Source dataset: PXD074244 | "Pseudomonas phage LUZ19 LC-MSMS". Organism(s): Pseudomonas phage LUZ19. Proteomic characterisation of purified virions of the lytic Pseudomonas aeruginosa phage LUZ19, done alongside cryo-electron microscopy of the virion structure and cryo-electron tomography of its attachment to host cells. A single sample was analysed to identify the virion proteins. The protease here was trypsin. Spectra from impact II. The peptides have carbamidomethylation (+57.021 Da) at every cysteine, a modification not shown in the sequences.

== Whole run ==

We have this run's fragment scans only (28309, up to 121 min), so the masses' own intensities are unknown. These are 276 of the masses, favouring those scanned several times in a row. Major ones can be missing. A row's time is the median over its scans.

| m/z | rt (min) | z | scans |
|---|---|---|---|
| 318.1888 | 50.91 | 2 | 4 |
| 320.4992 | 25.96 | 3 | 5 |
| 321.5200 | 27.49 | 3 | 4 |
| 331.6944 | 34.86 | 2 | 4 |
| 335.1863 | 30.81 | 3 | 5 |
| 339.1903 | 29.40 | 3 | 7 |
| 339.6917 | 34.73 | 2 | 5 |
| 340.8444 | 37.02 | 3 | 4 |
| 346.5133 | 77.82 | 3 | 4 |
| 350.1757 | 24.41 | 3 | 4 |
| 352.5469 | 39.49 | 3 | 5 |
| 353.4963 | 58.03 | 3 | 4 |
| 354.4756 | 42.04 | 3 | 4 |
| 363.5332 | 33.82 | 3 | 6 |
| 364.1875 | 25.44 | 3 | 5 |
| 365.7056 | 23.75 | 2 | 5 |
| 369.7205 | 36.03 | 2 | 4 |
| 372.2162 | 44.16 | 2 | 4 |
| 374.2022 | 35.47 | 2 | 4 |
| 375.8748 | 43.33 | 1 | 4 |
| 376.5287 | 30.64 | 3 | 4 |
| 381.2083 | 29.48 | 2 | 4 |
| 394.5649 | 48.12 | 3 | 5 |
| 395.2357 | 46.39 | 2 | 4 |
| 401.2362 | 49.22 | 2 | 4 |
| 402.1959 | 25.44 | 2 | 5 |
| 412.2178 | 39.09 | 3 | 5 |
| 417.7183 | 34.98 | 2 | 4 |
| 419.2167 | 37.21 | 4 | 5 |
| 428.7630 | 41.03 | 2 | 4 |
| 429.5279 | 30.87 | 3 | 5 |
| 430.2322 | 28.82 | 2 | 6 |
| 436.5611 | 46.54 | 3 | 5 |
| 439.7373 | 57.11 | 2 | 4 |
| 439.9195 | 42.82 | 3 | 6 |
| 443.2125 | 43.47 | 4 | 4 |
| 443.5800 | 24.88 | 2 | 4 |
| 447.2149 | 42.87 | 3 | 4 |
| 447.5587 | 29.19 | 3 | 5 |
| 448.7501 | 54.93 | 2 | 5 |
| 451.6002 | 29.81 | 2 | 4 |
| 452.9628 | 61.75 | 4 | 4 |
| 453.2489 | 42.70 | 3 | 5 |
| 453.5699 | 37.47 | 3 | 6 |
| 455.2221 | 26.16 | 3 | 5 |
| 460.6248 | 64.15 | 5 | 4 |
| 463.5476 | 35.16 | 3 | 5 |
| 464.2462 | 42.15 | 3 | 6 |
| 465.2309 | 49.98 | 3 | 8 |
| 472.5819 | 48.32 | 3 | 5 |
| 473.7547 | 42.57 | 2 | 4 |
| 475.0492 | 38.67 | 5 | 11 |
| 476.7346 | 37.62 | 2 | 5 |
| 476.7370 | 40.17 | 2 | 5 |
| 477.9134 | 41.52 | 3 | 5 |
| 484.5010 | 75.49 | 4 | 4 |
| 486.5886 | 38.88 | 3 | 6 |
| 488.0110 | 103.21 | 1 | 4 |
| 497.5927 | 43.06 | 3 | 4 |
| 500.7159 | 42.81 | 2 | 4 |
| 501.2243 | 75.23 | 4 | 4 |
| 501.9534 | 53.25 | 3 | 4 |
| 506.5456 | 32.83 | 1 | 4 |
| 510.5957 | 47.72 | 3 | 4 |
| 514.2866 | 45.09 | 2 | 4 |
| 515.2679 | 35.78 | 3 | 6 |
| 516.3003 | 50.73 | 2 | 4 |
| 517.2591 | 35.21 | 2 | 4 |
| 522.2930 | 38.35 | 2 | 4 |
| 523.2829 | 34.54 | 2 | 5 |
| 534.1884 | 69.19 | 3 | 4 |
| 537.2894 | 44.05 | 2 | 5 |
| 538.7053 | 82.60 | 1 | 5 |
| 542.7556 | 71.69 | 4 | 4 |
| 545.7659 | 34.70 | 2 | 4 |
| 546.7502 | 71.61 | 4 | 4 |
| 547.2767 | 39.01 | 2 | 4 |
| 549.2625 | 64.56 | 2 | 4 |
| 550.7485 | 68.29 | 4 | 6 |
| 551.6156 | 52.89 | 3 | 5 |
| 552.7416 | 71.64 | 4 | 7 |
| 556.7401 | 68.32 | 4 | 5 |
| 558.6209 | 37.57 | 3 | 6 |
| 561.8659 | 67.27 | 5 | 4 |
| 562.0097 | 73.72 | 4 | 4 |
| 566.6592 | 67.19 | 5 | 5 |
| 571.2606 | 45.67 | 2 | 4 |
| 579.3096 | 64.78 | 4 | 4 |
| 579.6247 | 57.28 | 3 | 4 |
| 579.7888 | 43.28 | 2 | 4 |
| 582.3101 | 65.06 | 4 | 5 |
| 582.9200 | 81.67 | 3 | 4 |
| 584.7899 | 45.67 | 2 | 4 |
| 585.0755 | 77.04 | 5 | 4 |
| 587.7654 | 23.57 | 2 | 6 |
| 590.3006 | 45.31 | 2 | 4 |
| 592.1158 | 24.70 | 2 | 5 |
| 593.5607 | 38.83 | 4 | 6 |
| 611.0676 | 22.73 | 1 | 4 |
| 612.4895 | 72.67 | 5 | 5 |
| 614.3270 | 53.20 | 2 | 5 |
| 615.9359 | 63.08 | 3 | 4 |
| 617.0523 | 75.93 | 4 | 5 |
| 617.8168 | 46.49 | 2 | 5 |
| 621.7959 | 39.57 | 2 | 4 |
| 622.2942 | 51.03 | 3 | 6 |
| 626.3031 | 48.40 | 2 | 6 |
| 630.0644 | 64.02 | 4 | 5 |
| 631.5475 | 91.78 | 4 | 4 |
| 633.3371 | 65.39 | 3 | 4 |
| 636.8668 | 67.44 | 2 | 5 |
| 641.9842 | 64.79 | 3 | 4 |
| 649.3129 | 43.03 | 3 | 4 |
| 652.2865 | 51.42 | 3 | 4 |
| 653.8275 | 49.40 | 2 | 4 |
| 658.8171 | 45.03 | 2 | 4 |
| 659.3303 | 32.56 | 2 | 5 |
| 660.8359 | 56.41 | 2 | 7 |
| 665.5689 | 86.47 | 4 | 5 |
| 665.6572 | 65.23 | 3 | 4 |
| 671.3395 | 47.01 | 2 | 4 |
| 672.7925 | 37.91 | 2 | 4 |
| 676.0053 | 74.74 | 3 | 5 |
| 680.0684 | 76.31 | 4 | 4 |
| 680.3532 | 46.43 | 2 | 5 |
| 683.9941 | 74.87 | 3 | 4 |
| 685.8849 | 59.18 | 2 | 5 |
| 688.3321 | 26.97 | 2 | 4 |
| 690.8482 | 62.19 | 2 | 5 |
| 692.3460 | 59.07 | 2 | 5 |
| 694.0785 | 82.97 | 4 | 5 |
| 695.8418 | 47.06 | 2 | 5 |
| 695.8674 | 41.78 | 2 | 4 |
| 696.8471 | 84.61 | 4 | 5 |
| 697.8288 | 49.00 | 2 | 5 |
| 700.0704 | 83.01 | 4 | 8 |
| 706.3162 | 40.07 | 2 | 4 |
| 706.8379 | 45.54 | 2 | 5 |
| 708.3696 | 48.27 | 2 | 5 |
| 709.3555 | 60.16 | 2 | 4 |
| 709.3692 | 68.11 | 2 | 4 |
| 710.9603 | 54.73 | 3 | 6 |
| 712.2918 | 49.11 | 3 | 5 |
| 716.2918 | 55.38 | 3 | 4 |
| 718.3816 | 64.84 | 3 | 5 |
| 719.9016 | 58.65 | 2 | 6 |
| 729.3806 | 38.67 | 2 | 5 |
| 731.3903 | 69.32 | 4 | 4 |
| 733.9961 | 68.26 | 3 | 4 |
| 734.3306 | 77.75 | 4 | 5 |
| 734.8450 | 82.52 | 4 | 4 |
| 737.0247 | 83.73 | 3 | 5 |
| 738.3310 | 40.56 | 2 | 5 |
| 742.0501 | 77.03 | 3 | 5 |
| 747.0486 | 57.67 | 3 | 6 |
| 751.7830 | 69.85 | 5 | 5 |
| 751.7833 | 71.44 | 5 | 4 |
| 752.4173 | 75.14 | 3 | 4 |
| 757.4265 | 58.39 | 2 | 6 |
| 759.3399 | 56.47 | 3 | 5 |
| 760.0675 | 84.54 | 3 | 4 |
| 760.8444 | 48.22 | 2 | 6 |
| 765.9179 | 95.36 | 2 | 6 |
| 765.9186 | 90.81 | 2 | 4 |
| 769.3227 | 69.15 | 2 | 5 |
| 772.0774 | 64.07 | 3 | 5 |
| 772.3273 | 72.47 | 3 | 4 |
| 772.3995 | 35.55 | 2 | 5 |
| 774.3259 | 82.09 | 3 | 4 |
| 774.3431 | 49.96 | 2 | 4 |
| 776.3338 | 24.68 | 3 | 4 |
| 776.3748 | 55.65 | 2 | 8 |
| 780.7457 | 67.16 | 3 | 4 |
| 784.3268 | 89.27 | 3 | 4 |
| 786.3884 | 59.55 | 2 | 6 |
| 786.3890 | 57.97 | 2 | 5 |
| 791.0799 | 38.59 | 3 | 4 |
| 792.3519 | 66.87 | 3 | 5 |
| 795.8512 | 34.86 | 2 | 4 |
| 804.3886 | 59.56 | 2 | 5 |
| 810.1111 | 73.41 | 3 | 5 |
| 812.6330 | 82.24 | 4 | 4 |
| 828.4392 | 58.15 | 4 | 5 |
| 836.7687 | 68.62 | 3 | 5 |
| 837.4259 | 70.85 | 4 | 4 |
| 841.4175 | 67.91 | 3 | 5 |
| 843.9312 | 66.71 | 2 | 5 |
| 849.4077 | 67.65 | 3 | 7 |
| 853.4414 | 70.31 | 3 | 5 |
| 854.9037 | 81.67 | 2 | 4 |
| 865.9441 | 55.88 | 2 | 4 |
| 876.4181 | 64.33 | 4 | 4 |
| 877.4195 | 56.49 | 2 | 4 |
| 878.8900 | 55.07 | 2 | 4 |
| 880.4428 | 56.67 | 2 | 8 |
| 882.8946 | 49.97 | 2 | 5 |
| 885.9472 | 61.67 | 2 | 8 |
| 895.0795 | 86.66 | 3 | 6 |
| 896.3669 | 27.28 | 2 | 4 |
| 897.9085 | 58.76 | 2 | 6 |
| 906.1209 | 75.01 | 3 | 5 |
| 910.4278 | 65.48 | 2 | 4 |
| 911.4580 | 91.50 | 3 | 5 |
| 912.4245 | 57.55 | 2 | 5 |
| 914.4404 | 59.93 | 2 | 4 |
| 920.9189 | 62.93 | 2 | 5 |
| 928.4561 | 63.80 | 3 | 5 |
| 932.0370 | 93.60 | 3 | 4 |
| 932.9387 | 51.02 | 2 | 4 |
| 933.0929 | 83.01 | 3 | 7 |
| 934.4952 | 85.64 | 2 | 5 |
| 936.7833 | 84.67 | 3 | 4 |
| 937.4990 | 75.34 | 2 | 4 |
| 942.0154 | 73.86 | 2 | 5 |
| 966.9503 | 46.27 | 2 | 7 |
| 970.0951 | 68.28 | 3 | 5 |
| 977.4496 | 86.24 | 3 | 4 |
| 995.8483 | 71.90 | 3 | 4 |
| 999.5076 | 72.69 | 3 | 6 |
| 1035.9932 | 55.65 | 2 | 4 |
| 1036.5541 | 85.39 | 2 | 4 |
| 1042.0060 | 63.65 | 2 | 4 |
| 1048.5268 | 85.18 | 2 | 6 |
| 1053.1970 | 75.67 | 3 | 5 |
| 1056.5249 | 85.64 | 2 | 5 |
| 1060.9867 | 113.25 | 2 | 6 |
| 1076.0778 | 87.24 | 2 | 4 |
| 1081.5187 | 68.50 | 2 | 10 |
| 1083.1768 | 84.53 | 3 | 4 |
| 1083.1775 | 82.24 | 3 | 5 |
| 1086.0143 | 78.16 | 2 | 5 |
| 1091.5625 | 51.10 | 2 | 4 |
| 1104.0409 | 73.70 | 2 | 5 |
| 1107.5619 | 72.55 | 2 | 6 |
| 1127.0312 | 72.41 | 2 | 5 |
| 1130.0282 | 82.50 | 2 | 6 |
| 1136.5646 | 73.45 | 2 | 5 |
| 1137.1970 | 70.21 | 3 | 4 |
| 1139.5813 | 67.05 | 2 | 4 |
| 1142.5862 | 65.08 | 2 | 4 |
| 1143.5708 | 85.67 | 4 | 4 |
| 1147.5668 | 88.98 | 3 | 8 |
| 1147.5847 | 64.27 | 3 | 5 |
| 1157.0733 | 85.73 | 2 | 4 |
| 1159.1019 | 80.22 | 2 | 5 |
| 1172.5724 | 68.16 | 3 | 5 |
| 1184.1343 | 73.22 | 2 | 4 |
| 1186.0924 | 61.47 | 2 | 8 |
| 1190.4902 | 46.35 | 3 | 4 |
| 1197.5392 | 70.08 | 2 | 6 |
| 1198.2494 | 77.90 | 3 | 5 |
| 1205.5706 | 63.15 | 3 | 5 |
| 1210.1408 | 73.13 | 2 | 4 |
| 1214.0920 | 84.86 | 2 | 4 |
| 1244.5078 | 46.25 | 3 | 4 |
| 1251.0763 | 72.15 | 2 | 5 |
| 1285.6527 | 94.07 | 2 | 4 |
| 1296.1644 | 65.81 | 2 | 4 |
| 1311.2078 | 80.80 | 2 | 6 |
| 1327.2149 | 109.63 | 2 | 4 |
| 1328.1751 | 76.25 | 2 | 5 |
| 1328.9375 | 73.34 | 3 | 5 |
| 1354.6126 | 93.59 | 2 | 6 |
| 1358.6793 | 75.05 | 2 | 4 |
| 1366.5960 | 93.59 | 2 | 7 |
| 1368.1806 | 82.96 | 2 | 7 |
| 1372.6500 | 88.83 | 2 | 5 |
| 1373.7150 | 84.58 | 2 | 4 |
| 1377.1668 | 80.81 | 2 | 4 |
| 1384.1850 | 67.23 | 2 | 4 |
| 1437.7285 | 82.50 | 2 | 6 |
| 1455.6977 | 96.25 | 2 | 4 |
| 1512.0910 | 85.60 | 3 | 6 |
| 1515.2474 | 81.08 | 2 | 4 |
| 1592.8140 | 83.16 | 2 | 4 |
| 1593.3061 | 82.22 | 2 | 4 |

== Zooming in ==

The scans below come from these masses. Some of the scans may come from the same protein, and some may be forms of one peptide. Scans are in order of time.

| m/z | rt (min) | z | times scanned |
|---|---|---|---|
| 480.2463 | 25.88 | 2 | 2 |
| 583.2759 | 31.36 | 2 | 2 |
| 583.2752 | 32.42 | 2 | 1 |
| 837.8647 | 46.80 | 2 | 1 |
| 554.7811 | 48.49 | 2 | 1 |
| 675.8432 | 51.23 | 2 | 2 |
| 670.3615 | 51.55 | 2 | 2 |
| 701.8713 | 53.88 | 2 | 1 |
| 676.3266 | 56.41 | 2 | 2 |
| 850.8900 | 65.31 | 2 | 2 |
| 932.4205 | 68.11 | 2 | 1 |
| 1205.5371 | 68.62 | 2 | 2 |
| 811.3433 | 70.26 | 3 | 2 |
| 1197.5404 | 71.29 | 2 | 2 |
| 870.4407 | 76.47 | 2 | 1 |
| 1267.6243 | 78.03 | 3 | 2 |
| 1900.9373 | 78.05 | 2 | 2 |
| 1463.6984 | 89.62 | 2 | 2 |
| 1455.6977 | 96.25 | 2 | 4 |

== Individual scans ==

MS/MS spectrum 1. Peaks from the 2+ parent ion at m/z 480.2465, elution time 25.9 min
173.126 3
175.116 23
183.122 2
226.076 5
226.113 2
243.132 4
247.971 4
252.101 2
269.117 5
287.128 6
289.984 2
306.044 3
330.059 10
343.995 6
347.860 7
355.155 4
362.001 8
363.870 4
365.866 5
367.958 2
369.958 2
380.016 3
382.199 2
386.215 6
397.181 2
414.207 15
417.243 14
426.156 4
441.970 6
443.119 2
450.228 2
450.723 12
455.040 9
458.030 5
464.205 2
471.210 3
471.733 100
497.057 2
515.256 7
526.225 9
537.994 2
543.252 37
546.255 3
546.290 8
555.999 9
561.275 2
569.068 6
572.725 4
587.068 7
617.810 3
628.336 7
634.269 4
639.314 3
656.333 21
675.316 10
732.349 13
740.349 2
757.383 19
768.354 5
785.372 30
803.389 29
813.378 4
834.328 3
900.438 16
Suggested sequence: RAGEELER, 85% or something else, 15%
Matched peaks:
- p-NH3++, 471.733
- b5, 543.252
- b7, 785.372
- y7, 803.389
- y1, 175.116
- b6, 656.333
- a7, 757.383
- b4, 414.207
- y3, 417.243
- y6, 732.349
- b5-NH3, 526.225
- y4, 546.290
- a5, 515.256
- a6, 628.336
- a4, 386.215
- b7-NH3, 768.354
- internal-EL, 243.132
- b6-NH3, 639.314
- b4-NH3, 397.181

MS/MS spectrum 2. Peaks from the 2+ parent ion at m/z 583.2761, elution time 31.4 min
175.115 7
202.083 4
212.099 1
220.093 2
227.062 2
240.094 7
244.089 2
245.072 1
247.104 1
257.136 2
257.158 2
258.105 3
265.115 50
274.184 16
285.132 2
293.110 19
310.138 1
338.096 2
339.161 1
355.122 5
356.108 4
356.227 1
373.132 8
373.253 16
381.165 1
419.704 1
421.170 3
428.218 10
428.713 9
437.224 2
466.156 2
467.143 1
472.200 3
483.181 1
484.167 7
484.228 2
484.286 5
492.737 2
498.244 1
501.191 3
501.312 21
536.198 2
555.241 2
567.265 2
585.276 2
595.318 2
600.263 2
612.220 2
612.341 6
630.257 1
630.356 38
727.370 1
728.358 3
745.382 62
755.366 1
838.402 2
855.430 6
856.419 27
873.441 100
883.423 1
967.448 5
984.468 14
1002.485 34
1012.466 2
Suggested sequence: YEQDEQVVR, 99%
Protein: Internal virion protein (gp37, A9J7C5)
Matched peaks:
- y7, 873.441
- y6, 745.382
- a2, 265.115
- y5, 630.356
- y8, 1002.485
- y7-NH3, 856.419
- y4, 501.312
- b2, 293.110
- y2, 274.184
- y3, 373.253
- y8-H2O, 984.468
- y7-H2O++, 428.218
- y7-NH3++, 428.713
- internal-EQD, 373.132
- y7-H2O, 855.430
- y5-H2O, 612.341
- internal-EQD-H2O, 355.122
- y4-NH3, 484.286
- internal-QDEQ, 501.191
- y6-NH3, 728.358
- internal-DEQV, 472.200
- b3, 421.170
- b4, 536.198
- y8-H2O++, 492.737
- y7++, 437.224
- y2-NH3, 257.158
- y3-NH3, 356.227
- y6-H2O, 727.370

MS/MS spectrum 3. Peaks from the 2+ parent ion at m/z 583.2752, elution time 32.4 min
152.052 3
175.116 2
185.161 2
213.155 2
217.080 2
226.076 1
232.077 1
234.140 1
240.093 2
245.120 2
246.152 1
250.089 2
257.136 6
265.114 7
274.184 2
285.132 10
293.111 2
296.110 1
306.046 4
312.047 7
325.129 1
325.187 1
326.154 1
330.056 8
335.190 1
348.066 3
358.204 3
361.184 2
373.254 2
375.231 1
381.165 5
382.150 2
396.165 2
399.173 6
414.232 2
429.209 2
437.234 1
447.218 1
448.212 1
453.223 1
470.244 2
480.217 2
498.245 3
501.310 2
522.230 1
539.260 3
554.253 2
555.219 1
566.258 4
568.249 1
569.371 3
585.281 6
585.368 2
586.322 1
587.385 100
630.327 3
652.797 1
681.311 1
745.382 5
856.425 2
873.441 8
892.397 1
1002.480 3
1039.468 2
The same precursor as scan 2. Recurring here: that scan's b2, y2, y3, y4, y6, y7 and y8.
Suggested sequence: YEQDEQVVR, 90%
Protein: Internal virion protein (gp37, A9J7C5)
Matched peaks:
- y7, 873.441
- a2, 265.114
- y6, 745.382
- y8, 1002.480
- y3, 373.254
- y2, 274.184
- b2, 293.111
- y1, 175.116
- y4, 501.310
- y7-NH3, 856.425

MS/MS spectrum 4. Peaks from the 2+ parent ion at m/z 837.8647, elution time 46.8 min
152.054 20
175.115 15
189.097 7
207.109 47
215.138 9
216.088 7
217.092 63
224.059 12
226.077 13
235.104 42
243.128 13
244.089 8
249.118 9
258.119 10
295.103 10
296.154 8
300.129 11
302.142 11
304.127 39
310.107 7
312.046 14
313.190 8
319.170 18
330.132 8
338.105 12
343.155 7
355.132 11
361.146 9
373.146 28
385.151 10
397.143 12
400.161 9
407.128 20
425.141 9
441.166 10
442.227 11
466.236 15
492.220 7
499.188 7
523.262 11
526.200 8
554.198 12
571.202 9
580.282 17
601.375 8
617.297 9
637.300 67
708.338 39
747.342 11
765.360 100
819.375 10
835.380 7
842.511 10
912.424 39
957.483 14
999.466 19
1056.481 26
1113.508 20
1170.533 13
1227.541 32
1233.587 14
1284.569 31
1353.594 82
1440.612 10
Suggested sequence: not identified

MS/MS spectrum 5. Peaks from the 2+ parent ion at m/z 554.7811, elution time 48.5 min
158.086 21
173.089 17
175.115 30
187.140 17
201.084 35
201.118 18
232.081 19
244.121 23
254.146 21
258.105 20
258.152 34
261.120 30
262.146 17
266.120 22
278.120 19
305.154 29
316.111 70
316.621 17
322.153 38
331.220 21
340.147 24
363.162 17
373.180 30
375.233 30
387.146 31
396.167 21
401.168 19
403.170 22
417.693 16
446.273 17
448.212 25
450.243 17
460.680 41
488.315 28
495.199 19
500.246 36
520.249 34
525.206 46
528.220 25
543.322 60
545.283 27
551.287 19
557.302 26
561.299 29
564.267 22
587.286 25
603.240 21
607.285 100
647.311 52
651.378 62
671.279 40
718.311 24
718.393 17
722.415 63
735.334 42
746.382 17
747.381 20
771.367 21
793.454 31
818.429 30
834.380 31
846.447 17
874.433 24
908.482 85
Suggested sequence: AEDAAYLLSR, 99%
Protein: Internal virion protein (gp37, A9J7C5)
Matched peaks:
- y8, 908.482
- b3, 316.111
- y6, 722.415
- y5, 651.378
- b2, 201.084
- b4, 387.146
- y7, 793.454
- y1, 175.115
- y3, 375.233
- y4, 488.315
- b6-H2O, 603.240
- internal-DAA, 258.105
- y2, 262.146
- a2, 173.089

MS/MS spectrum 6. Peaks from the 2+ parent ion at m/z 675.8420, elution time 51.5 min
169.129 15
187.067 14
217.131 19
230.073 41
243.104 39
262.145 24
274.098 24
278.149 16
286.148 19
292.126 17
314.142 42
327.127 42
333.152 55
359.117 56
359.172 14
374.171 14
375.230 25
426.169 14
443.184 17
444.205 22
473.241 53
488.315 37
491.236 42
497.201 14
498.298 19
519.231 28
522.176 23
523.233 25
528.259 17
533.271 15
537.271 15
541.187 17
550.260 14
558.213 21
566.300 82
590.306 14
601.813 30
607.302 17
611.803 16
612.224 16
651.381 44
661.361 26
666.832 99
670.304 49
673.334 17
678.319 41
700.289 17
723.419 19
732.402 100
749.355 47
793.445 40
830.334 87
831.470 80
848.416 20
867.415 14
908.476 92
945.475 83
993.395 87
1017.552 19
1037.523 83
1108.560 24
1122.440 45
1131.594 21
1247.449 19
Compared with scan 5, the neutral mass is about 242.12 Da heavier. The peaks in common include scan 5's y2, y3, y4, y5, y7 and y8.
Suggested sequence: AGNAEDAAYLLSR, 90%
Protein: Internal virion protein (gp37, A9J7C5)
Matched peaks:
- p-H2O++, 666.832
- y8, 908.476
- y9, 1037.523
- y5, 651.381
- b4, 314.142
- y7, 793.445
- b3, 243.104
- y4, 488.315
- y3, 375.230
- y2, 262.145
- y10, 1108.560
- b6, 558.213
- a4, 286.148
- b5, 443.184
- b8, 700.289
- b6-NH3, 541.187
- y11++, 611.803
- b7-NH3, 612.224
- b5-NH3, 426.169
Further peaks fit a co-eluting peptide: NDEYCFNMMK (2+), giving b2 230.073, y2 278.149, b3 359.117, b4 522.176, y4 523.233, y5 670.304, y6 830.334, y7 993.395, y8 1122.440

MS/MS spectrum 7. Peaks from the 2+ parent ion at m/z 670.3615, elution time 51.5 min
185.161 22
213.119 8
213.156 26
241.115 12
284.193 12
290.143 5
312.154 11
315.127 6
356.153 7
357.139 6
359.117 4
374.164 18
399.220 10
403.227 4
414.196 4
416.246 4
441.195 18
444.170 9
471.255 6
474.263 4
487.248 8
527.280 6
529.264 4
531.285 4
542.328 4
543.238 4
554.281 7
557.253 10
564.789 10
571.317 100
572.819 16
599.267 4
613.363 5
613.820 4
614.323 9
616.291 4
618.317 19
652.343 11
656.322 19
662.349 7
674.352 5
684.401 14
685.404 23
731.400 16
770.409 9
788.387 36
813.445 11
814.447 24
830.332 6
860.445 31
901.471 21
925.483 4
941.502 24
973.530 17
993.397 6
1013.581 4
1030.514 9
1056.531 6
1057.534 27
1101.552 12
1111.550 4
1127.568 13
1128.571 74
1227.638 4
Suggested sequence: IVADQELPALDR, 99%
Protein: Internal virion protein (gp37, A9J7C5)
Matched peaks:
- y5, 571.317
- b2, 213.156
- y8, 941.502
- b6, 656.322
- y6, 684.401
- y10, 1127.568
- b3, 284.193
- y7, 813.445
- b4, 399.220
- internal-ADQE, 444.170
- y8++, 471.255
- internal-ADQ, 315.127
- y9, 1056.531
- b5, 527.280
- y2, 290.143
- y11++, 613.820
- y4, 474.263
- internal-VADQ, 414.196
- y3, 403.227

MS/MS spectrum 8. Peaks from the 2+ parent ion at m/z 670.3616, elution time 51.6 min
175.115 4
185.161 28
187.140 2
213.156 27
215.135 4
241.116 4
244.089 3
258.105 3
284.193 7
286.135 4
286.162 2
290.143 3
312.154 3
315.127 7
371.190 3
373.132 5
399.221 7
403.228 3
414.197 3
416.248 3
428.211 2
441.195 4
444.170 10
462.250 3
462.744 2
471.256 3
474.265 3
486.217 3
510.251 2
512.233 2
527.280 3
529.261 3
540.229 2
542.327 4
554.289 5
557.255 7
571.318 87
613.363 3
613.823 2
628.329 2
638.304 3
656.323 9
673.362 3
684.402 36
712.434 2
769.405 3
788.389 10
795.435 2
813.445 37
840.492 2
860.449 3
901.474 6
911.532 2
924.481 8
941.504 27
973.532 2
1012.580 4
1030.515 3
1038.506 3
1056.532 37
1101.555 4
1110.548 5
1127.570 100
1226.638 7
Same precursor as scan 7 and at about the same time. Shared peaks include that scan's y5, y6, y7, y8, y8++, y9, y10 and y11++.
Suggested sequence: IVADQELPALDR, 99%
Protein: Internal virion protein (gp37, A9J7C5)
Matched peaks:
- y10, 1127.570
- y5, 571.318
- y9, 1056.532
- y7, 813.445
- y6, 684.402
- y8, 941.504
- b2, 213.156
- internal-ADQE, 444.170
- b6, 656.323
- y8-NH3, 924.481
- b3, 284.193
- internal-ADQ, 315.127
- b4, 399.221
- y11, 1226.638
- y5-NH3, 554.289
- internal-DQE, 373.132
- y10-NH3, 1110.548
- y2, 290.143
- y4, 474.265
- internal-VADQ, 414.197
- y9-H2O, 1038.506
- b6-H2O, 638.304
- internal-QE, 258.105
- internal-DQEL, 486.217
- b5, 527.280
- b7, 769.405
- y3, 403.228
- y8-H2O++, 462.250
- y8++, 471.256
- internal-QEL, 371.190
- y8-NH3++, 462.744
- y11++, 613.823
- y7-H2O, 795.435
- b5-NH3, 510.251
- a6, 628.329

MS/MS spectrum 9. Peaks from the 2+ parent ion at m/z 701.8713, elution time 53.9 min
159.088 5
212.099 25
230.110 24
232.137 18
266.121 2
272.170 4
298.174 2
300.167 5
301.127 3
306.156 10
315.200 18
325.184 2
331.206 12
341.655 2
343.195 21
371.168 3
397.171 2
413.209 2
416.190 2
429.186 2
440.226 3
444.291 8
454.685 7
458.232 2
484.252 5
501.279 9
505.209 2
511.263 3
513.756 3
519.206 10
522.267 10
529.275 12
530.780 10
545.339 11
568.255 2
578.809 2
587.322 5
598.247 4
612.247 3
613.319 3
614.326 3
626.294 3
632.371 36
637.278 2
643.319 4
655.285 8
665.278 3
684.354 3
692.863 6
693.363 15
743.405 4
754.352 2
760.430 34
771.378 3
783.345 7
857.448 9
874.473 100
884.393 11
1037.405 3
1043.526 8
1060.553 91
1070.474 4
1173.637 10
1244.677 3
Suggested sequence: ASALWNQSTLVGR, 99%
Protein: Internal virion protein (gp37, A9J7C5)
Matched peaks:
- y8, 874.473
- y9, 1060.553
- y6, 632.371
- y7, 760.430
- b3-H2O, 212.099
- b3, 230.110
- b4, 343.195
- y2, 232.137
- a4, 315.200
- p-NH3++, 693.363
- y3, 331.206
- b5, 529.275
- y5, 545.339
- y9++, 530.780
- y10, 1173.637
- y9-NH3++, 522.267
- y8-NH3, 857.448
- a5, 501.279
- y4, 444.291
- y9-NH3, 1043.526
- p-H2O++, 692.863
- y10++, 587.322
- internal-LW, 300.167
- y7-NH3, 743.405
- b6, 643.319
- b7, 771.378
- y11, 1244.677
- b5-H2O, 511.263
- y11-NH3++, 614.326
- internal-WN, 301.127
- b6-NH3, 626.294
- b4-H2O, 325.184
- b7-NH3, 754.352
- y10-NH3++, 578.809
- internal-WNQ, 429.186

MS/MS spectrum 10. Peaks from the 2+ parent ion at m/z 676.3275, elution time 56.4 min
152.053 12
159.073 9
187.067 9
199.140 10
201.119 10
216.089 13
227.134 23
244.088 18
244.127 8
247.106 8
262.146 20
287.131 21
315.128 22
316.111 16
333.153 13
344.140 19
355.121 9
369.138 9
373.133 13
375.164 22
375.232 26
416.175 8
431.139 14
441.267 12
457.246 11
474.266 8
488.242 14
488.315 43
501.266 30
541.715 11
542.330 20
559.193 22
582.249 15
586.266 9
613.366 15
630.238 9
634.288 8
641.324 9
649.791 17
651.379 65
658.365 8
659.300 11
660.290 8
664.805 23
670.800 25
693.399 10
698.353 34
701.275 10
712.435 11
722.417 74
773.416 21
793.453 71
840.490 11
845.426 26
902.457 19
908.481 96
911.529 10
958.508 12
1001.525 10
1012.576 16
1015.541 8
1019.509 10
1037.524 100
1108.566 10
Relative to scan 6, this peptide measures about 0.97 Da heavier. Recurring here: that scan's y2, y3, y4, y5, y7, y8, y9 and y10. Shifted by that mass: scan 6's b6 to 559.193, b8 to 701.275.
Suggested sequence: AGN[+0.9840]AEDAAYLLSR, 95%
Protein: Internal virion protein (gp37, A9J7C5)
Matched peaks:
- y9, 1037.524
- y8, 908.481
- y6, 722.417
- y7, 793.453
- y5, 651.379
- y4, 488.315
- y3, 375.232
- b6, 559.193
- b4, 315.128
- y2, 262.146
- b3, 244.088
- internal-N[+0.9840]AE, 316.111
- internal-N[+0.9840]AED, 431.139
- internal-GN[+0.9840]AE, 373.133
- b8, 701.275
- y9-H2O, 1019.509
- y10, 1108.566
- b7, 630.238

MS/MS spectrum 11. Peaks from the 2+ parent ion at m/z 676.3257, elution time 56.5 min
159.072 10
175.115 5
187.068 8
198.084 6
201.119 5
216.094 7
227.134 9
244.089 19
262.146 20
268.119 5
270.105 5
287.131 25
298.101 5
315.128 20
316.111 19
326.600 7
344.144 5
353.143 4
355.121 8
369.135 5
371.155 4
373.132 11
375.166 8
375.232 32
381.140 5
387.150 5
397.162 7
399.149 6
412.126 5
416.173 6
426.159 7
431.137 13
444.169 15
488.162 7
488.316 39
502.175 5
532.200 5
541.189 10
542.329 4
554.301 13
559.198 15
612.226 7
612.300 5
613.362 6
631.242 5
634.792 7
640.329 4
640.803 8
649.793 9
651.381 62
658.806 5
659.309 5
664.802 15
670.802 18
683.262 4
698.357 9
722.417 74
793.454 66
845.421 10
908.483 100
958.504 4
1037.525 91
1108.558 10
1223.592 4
The same precursor as scan 10 and at about the same time. The peaks in common include scan 10's y3, y4, y5, y6, y7, y8, y9 and y10.
Suggested sequence: AGN[+0.9840]AEDAAYLLSR, 95%
Protein: Internal virion protein (gp37, A9J7C5)
Matched peaks:
- y8, 908.483
- y9, 1037.525
- y6, 722.417
- y7, 793.454
- y5, 651.381
- y4, 488.316
- y3, 375.232
- a4, 287.131
- y2, 262.146
- b4, 315.128
- internal-N[+0.9840]AE, 316.111
- b3, 244.089
- b6, 559.198
- b5, 444.169
- internal-N[+0.9840]AED, 431.137
- internal-GN[+0.9840]AE, 373.132
- y10, 1108.558
- b6-H2O, 541.189
- y12++, 640.803
- a3, 216.094
- b5-H2O, 426.159
- b7-H2O, 612.226
- a5, 416.173
- y11++, 612.300
- internal-AEDA, 387.150
- b4-NH3, 298.101
- b8-H2O, 683.262
- y11, 1223.592

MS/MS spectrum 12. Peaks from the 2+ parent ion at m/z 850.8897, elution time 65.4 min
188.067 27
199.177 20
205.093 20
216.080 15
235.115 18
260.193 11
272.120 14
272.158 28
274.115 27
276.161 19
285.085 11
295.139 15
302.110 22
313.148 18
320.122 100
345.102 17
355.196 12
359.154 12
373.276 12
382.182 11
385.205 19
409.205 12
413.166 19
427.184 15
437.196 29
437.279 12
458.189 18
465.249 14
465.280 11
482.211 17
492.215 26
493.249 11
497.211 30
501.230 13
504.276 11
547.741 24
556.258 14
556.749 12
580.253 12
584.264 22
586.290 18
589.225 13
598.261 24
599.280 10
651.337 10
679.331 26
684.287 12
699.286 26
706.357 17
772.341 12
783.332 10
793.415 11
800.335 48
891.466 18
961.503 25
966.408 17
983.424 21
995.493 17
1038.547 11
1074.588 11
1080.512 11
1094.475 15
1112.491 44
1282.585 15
Suggested sequence: MAPHFDTPSQIGVDW, 99%
Protein: Internal virion protein (gp36, A9J7C3)
Matched peaks:
- y2, 320.122
- b7, 800.335
- b10, 1112.491
- internal-PHFD, 497.211
- b4, 437.196
- b6, 699.286
- internal-PHFDT, 598.261
- b10-H2O++, 547.741
- b5, 584.264
- y2-H2O, 302.110
- y1, 205.093
- internal-IGVD, 385.205
- internal-PSQ, 313.148
- b9-H2O, 966.408
- b12, 1282.585
- b10-H2O, 1094.475
- internal-PSQ-H2O, 295.139
- a7, 772.341
- b10++, 556.749

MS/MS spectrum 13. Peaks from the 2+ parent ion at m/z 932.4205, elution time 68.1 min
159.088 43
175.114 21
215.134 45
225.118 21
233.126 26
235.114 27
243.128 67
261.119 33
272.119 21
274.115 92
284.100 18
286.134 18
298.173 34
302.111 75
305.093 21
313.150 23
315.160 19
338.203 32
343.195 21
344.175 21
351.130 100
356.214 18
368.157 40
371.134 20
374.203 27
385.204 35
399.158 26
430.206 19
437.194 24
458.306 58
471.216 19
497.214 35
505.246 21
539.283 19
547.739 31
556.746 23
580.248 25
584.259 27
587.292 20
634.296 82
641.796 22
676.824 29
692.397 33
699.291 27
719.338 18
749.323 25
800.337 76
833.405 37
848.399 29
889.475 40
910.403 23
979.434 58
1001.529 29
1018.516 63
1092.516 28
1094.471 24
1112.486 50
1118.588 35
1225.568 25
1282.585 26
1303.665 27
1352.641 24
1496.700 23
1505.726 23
Against scan 12, this peptide measures about 163.06 Da heavier. Recurring here: scan 12's b4, b5, b6, b7, b10, b10++ and b12. Moved by the same mass: that scan's y1 to 368.157 (y2 here).
Suggested sequence: MAPHFDTPSQIGVDWY, 99%
Protein: Internal virion protein (gp36, A9J7C3)
Matched peaks:
- b7, 800.337
- b10, 1112.486
- y2, 368.157
- b10-H2O++, 547.739
- b5, 584.259
- b6, 699.291
- b12, 1282.585
- b11, 1225.568
- b4, 437.194
- b10-H2O, 1094.471
- b14, 1496.700
- b10++, 556.746
- b12++, 641.796

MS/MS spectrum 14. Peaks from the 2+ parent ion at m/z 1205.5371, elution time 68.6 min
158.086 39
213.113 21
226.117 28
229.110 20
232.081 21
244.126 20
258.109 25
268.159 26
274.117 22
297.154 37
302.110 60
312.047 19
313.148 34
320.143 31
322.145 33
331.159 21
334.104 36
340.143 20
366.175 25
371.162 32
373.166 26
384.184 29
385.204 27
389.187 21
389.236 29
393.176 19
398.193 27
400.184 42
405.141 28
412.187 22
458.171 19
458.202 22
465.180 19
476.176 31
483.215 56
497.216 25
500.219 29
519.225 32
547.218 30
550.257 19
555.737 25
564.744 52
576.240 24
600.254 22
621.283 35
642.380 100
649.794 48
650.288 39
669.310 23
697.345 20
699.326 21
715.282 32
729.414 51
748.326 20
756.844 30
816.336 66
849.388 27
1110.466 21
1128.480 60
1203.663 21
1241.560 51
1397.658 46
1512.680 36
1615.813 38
Suggested sequence: M[+15.9949]APHFDTPSQIGVDWYSAATAE, 90%
Protein: Internal virion protein (gp36, A9J7C3)
Matched peaks:
- b7, 816.336
- b10, 1128.480
- b11, 1241.560
- b12++, 649.794
- b13, 1397.658
- b14, 1512.680
- b11++, 621.283
- internal-PSQ, 313.148
- b6, 715.282
- y3, 320.143
- b14++, 756.844
- internal-IGVD, 385.204
- b8-CH4SO, 849.388
- y4-H2O, 373.166
- internal-PHFD, 497.216
- b5, 600.254
- internal-GVDW, 458.202
- internal-SAAT, 331.159
- b10-H2O, 1110.466
- b13++, 699.326
- b14-NH3++, 748.326
- internal-YSAA, 393.176

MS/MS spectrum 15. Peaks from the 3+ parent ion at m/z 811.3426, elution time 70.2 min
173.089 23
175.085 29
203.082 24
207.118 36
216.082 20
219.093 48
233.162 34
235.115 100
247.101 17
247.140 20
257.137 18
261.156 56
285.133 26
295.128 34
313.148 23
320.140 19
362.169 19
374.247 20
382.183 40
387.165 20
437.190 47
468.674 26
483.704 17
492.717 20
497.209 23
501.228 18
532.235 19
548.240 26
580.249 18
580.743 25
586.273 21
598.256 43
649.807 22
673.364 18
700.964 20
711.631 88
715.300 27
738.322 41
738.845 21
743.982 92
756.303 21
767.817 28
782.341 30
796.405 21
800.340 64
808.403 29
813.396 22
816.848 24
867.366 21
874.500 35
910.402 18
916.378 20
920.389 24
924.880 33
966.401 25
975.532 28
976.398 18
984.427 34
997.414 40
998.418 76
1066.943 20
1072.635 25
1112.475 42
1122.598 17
Suggested sequence: MAPHFDTPSQIGVDWYSAATAE plus a calcium ion in place of two protons (+37.947 Da), site not determined, 40% or something else, 60%
Protein: Internal virion protein (gp36, A9J7C3), if the peptide is right
Matched peaks:
- y20+++, 743.982
- y19+++, 711.631
- b7, 800.340
- y2, 219.093
- b4, 437.190
- internal-PHFDT, 598.256
- b10, 1112.475
- internal-PHF, 382.183
- b9, 984.427
- b7-H2O, 782.341
- b14++, 767.817
- b10-NH3++, 548.240
- b9-H2O, 966.401
- b2, 203.082
- internal-PSQ, 313.148
- internal-PHFD, 497.209
- b9++, 492.717
- y19++, 1066.943
- y3, 320.140
- b9-H2O++, 483.704

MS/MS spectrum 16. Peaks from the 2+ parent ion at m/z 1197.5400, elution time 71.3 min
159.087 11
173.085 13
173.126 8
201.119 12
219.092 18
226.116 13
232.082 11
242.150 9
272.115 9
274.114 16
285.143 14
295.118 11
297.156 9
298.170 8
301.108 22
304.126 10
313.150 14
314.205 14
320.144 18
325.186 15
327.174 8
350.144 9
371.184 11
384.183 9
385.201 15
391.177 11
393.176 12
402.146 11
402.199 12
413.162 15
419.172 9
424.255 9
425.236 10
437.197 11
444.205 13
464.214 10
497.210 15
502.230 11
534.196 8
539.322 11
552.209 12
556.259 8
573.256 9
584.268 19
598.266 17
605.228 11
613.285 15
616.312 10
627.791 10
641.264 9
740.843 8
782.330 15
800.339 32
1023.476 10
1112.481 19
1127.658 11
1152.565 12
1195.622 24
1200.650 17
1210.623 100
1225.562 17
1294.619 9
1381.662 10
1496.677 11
Compared with scan 14, this peptide measures about 15.99 Da lighter. Recurring here: that scan's y3. Moved by the same mass, divided by the ion's charge: that scan's b5 to 584.268, b7 to 800.339, b10 to 1112.481, b11 to 1225.562, b11++ to 613.285.
Suggested sequence: MAPHFDTPSQIGVDWYSAATAE, 90%
Protein: Internal virion protein (gp36, A9J7C3)
Matched peaks:
- b7, 800.339
- b10, 1112.481
- b5, 584.268
- y3, 320.144
- b11, 1225.562
- b11++, 613.285
- internal-PHFD, 497.210
- b7-H2O, 782.330
- internal-PSQ, 313.150
- y5-H2O, 444.205
- internal-YSAA, 393.176
- internal-DWYS, 552.209
- y4, 391.177
- b14, 1496.677
- b4, 437.197
- b13, 1381.662

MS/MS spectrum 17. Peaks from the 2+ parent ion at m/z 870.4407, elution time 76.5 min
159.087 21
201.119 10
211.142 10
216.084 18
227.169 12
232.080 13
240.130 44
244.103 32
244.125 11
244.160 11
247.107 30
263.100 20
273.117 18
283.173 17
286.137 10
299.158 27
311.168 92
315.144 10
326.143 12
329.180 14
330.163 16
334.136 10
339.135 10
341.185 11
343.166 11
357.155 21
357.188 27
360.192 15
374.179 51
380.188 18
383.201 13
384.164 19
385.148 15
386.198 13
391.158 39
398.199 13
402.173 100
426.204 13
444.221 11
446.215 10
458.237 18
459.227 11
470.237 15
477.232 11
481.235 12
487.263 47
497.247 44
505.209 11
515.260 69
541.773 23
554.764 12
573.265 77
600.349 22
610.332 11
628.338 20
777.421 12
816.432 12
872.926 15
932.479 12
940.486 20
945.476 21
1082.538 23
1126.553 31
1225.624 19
Suggested sequence: LGWSAVGEYVELFNR, 90%
Protein: Uncharacterized protein gp49 (gp49, A9J7E6)
Matched peaks:
- b5, 515.260
- a5, 487.263
- b5-H2O, 497.247
- y9, 1126.553
- b3, 357.188
- y7, 940.486
- y10, 1225.624
- y6, 777.421
- y9-H2O++, 554.764
- b4, 444.221

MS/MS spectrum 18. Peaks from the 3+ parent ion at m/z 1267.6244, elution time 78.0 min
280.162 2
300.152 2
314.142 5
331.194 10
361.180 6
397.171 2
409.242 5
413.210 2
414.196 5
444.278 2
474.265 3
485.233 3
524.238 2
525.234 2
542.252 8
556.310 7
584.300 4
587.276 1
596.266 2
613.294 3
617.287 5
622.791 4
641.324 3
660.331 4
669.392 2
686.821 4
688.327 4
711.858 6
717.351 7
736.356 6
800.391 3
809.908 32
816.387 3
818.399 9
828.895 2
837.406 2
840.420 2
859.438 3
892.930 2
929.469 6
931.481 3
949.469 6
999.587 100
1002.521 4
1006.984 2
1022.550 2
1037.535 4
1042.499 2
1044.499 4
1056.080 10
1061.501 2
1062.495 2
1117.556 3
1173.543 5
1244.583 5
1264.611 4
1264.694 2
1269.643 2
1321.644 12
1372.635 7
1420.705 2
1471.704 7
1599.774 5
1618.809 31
Suggested sequence: YPLDQAQLDEAQVQGQLDAVPTVGFDALTGGEIGER, 90% or PYLDQAQLDEAQVQGQLDAVPTVGFDALTGGEIGER, 5%
Protein: Internal virion protein (gp37, A9J7C5)
Matched peaks under the best match:
- y16++, 809.908
- y16, 1618.809
- y13, 1321.644
- y8, 818.399
- b12, 1372.635
- b13, 1471.704
- y7, 717.351
- y3, 361.180
- b8, 929.469
- internal-GQLD, 414.196
- b5, 617.287
- b11, 1244.583
- b14, 1599.774
- b10, 1173.543
- b6, 688.327
- y6, 660.331
- y10, 1002.521
- y12, 1264.611
- b9, 1044.499
- y17++, 859.438
- y9, 931.481
- y11, 1117.556
- y8-H2O, 800.391
- b7, 816.387
- y4, 474.265
- internal-LDA, 300.152
- y14, 1420.705

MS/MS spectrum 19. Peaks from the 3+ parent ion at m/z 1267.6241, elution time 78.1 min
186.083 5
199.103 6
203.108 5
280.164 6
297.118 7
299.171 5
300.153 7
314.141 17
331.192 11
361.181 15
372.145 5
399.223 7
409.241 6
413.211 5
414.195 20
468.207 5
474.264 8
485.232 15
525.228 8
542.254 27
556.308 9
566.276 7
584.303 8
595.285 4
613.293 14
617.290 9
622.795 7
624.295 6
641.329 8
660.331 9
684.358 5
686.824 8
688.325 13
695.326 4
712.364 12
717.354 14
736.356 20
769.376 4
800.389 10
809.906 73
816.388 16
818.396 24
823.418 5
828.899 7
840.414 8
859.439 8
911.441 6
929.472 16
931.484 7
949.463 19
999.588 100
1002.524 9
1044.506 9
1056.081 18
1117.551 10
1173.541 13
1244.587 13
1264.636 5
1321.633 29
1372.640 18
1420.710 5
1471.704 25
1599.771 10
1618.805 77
The same precursor as scan 18 and at about the same time. Shared peaks include scan 18's y10, y11, y12, y13, y14, y16, y16++ and y17++.
Suggested sequence: YPLDQAQLDEAQVQGQLDAVPTVGFDALTGGEIGER, 98%
Protein: Internal virion protein (gp37, A9J7C5)
Matched peaks:
- y16, 1618.805
- y16++, 809.906
- y13, 1321.633
- b13, 1471.704
- y8, 818.396
- internal-GQLD, 414.195
- b12, 1372.640
- b7, 816.388
- b8, 929.472
- y3, 361.181
- y7, 717.354
- b6, 688.325
- b11, 1244.587
- b10, 1173.541
- y11, 1117.551
- y8-H2O, 800.389
- b14, 1599.771
- b5, 617.290
- b9, 1044.506
- y10, 1002.524
- y6, 660.331
- y4, 474.264
- y17++, 859.439
- internal-LDAV, 399.223
- internal-LDA, 300.153
- y9, 931.484
- y12-NH3++, 624.295
- y14, 1420.710
- internal-AQV, 299.171
- internal-QVQG, 413.211
- y12, 1264.636

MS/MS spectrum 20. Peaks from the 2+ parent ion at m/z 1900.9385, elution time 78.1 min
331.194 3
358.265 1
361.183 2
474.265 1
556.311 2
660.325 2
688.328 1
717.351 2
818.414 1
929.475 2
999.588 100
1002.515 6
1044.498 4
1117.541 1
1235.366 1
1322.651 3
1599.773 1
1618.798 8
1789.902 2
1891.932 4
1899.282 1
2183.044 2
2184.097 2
The same neutral mass as scan 18, at another charge and at about the same time. The peaks in common include that scan's y3, y4, y6, y7, y8, y10, y11 and y16.
Suggested sequence: YPLDQAQLDEAQVQGQLDAVPTVGFDALTGGEIGER, 90%
Protein: Internal virion protein (gp37, A9J7C5)
Matched peaks:
- y16, 1618.798
- y10, 1002.515
- p-H2O++, 1891.932
- b9, 1044.498
- y6, 660.325
- y3, 361.183
- y7, 717.351
- b8, 929.475
- b20, 2183.044
- y22-H2O, 2184.097
- y11, 1117.541
- b14, 1599.773
- y4, 474.265
- y8, 818.414
- b6, 688.328

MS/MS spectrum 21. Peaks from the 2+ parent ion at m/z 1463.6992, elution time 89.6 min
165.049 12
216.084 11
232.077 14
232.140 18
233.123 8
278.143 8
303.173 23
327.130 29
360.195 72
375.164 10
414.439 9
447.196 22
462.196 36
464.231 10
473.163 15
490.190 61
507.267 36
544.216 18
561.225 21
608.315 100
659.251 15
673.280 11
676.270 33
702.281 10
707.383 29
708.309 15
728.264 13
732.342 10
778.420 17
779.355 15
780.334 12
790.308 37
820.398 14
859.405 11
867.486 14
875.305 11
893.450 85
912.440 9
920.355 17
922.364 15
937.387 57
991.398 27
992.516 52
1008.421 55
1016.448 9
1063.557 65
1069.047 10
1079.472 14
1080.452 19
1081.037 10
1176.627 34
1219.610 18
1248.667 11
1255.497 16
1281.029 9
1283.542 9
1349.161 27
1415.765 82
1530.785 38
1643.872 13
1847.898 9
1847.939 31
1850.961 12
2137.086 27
Suggested sequence: DNPYWNFAAGM[+15.9949]LDPAALAVDAVTFGAGR, 99%
Protein: Internal virion protein (gp37, A9J7C5)
Matched peaks:
- y6, 608.315
- y9, 893.450
- y15, 1415.765
- y4, 360.195
- y11, 1063.557
- b4, 490.190
- b7, 937.387
- b8, 1008.421
- y10, 992.516
- y16, 1530.785
- b6, 790.308
- a4, 462.196
- y5, 507.267
- y12, 1176.627
- b5, 676.270
- y19, 1847.939
- y7, 707.383
- b3, 327.130
- b8-NH3, 991.398
- y22, 2137.086
- y26++, 1349.161
- y3, 303.173
- y2, 232.140
- b7-NH3, 920.355
- y8, 778.420
- b4-NH3, 473.163
- internal-PYWNFA, 779.355
- internal-PYWNF, 708.309
- b5-NH3, 659.251
- b9, 1079.472
- y17, 1643.872
- internal-NPY, 375.164
- y22++, 1069.047

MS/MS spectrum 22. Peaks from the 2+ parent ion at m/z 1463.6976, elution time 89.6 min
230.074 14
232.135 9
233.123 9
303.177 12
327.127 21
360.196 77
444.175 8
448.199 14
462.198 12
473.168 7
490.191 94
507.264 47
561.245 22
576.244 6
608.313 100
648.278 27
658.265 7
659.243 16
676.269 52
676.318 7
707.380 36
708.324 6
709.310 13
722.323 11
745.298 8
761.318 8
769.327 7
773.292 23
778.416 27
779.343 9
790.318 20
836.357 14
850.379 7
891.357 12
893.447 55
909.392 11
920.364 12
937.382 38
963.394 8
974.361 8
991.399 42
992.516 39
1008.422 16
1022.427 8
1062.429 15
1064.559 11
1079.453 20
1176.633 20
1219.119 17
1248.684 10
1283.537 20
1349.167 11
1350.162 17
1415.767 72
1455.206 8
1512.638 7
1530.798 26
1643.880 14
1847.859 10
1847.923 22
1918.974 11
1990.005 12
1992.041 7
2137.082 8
Same precursor as scan 21 and at about the same time. The peaks in common include that scan's y10, y12, y15, y16, y17, y19, y22 and y26++.
Suggested sequence: DNPYWNFAAGM[+15.9949]LDPAALAVDAVTFGAGR, 99%
Protein: Internal virion protein (gp37, A9J7C5)
Matched peaks:
- y6, 608.313
- b4, 490.191
- y4, 360.196
- y15, 1415.767
- y9, 893.447
- b5, 676.269
- y5, 507.264
- b8-NH3, 991.399
- y10, 992.516
- b7, 937.382
- y7, 707.380
- a5, 648.278
- y8, 778.416
- y16, 1530.798
- b6-NH3, 773.292
- internal-NPYW, 561.245
- y19, 1847.923
- b3, 327.127
- y12, 1176.633
- b11, 1283.537
- b6, 790.318
- b9, 1079.453
- y24++, 1219.119
- b8, 1008.422
- b5-NH3, 659.243
- b9-NH3, 1062.429
- b2, 230.074
- y17, 1643.880
- internal-WNF, 448.199
- y21, 1990.005
- y3, 303.177
- b7-NH3, 920.364
- a4, 462.198
- y20, 1918.974
- y26++, 1349.167
- a7, 909.392
- y22, 2137.082
- p-NH3++, 1455.206
- b5-H2O, 658.265
- b4-NH3, 473.168

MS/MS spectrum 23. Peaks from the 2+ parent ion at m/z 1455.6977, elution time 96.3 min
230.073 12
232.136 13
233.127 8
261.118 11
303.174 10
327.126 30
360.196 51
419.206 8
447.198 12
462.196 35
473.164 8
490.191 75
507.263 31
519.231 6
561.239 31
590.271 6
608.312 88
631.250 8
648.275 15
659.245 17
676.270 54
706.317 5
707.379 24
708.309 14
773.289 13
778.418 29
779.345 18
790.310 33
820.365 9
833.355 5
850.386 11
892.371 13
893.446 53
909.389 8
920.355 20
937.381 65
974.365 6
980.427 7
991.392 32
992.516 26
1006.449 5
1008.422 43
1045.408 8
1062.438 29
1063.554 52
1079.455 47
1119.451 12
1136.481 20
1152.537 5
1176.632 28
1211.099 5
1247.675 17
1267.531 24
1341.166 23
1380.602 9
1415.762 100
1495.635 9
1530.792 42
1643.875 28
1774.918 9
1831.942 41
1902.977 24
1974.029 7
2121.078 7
Relative to scan 22, this peptide measures about 16.00 Da lighter. The peaks in common include scan 22's y7, y8, y9, y10, y12, y15, y16 and y17. Shifted by that mass: scan 22's b11 to 1267.531, y19 to 1831.942, y20 to 1902.977, y21 to 1974.029, y22 to 2121.078.
Suggested sequence: DNPYWNFAAGMLDPAALAVDAVTFGAGR, 99%
Protein: Internal virion protein (gp37, A9J7C5)
Matched peaks:
- y15, 1415.762
- y6, 608.312
- b4, 490.191
- b7, 937.381
- b5, 676.270
- y9, 893.446
- y11, 1063.554
- y4, 360.196
- b9, 1079.455
- b8, 1008.422
- y16, 1530.792
- y19, 1831.942
- a4, 462.196
- b6, 790.310
- b8-NH3, 991.392
- y5, 507.263
- b3, 327.126
- b9-NH3, 1062.438
- y8, 778.418
- y17, 1643.875
- y12, 1176.632
- y10, 992.516
- y7, 707.379
- b11, 1267.531
- y20, 1902.977
- y26++, 1341.166
- b10, 1136.481
- b7-NH3, 920.355
- internal-PYWNFA, 779.345
- y13, 1247.675
- b5-NH3, 659.245
- a5, 648.275
- internal-PYWNF, 708.309
- y2, 232.136
- b6-NH3, 773.289
- b2, 230.073
- b10-NH3, 1119.451
- y3, 303.174
- b13, 1495.635
- y18, 1774.918
- b12, 1380.602
- a7, 909.389
- b4-NH3, 473.164
- a8, 980.427
- y22, 2121.078
- y21, 1974.029
- internal-WNFA, 519.231
- y24++, 1211.099

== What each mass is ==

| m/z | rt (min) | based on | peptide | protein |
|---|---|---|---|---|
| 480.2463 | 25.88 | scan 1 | RAGEELER | - |
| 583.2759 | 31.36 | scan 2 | YEQDEQVVR | gp37 |
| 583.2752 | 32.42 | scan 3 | YEQDEQVVR | gp37 |
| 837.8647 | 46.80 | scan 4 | not assigned | - |
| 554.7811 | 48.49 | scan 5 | AEDAAYLLSR | gp37 |
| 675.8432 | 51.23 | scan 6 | AGNAEDAAYLLSR | gp37 |
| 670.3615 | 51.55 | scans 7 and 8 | IVADQELPALDR | gp37 |
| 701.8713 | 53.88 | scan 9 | ASALWNQSTLVGR | gp37 |
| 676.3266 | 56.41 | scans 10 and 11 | AGN[+0.9840]AEDAAYLLSR | gp37 |
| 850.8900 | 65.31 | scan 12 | MAPHFDTPSQIGVDW | gp36 |
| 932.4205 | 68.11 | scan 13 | MAPHFDTPSQIGVDWY | gp36 |
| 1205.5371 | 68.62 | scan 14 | M[+15.9949]APHFDTPSQIGVDWYSAATAE | gp36 |
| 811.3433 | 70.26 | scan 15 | MAPHFDTPSQIGVDWYSAATAE with a calcium ion in place of two protons (+37.947 Da) (unlocalised) (only a guess) | gp36, if the peptide is right |
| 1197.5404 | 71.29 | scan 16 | MAPHFDTPSQIGVDWYSAATAE | gp36 |
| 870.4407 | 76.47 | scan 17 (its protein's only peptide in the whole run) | LGWSAVGEYVELFNR | gp49 (rests on one peptide) |
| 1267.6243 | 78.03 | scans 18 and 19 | YPLDQAQLDEAQVQGQLDAVPTVGFDALTGGEIGER | gp37 |
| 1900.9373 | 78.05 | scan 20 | YPLDQAQLDEAQVQGQLDAVPTVGFDALTGGEIGER | gp37 |
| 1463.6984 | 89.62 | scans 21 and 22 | DNPYWNFAAGM[+15.9949]LDPAALAVDAVTFGAGR | gp37 |
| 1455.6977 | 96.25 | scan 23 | DNPYWNFAAGMLDPAALAVDAVTFGAGR | gp37 |

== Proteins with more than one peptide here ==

- Scans 2, 3, 5, 6, 7, 8, 9, 10, 11, 18, 19, 20, 21, 22 and 23: 7 peptides of Internal virion protein (gp37, A9J7C5). These scans cover residues 13-48, 64-88, 139-151 and 155-191 of its 1337 residues.
- Scans 12, 13, 14 and 16: 3 peptides of Internal virion protein (gp36, A9J7C3). These scans cover residues 877-898 of its 898 residues. Scan 15 may belong here too.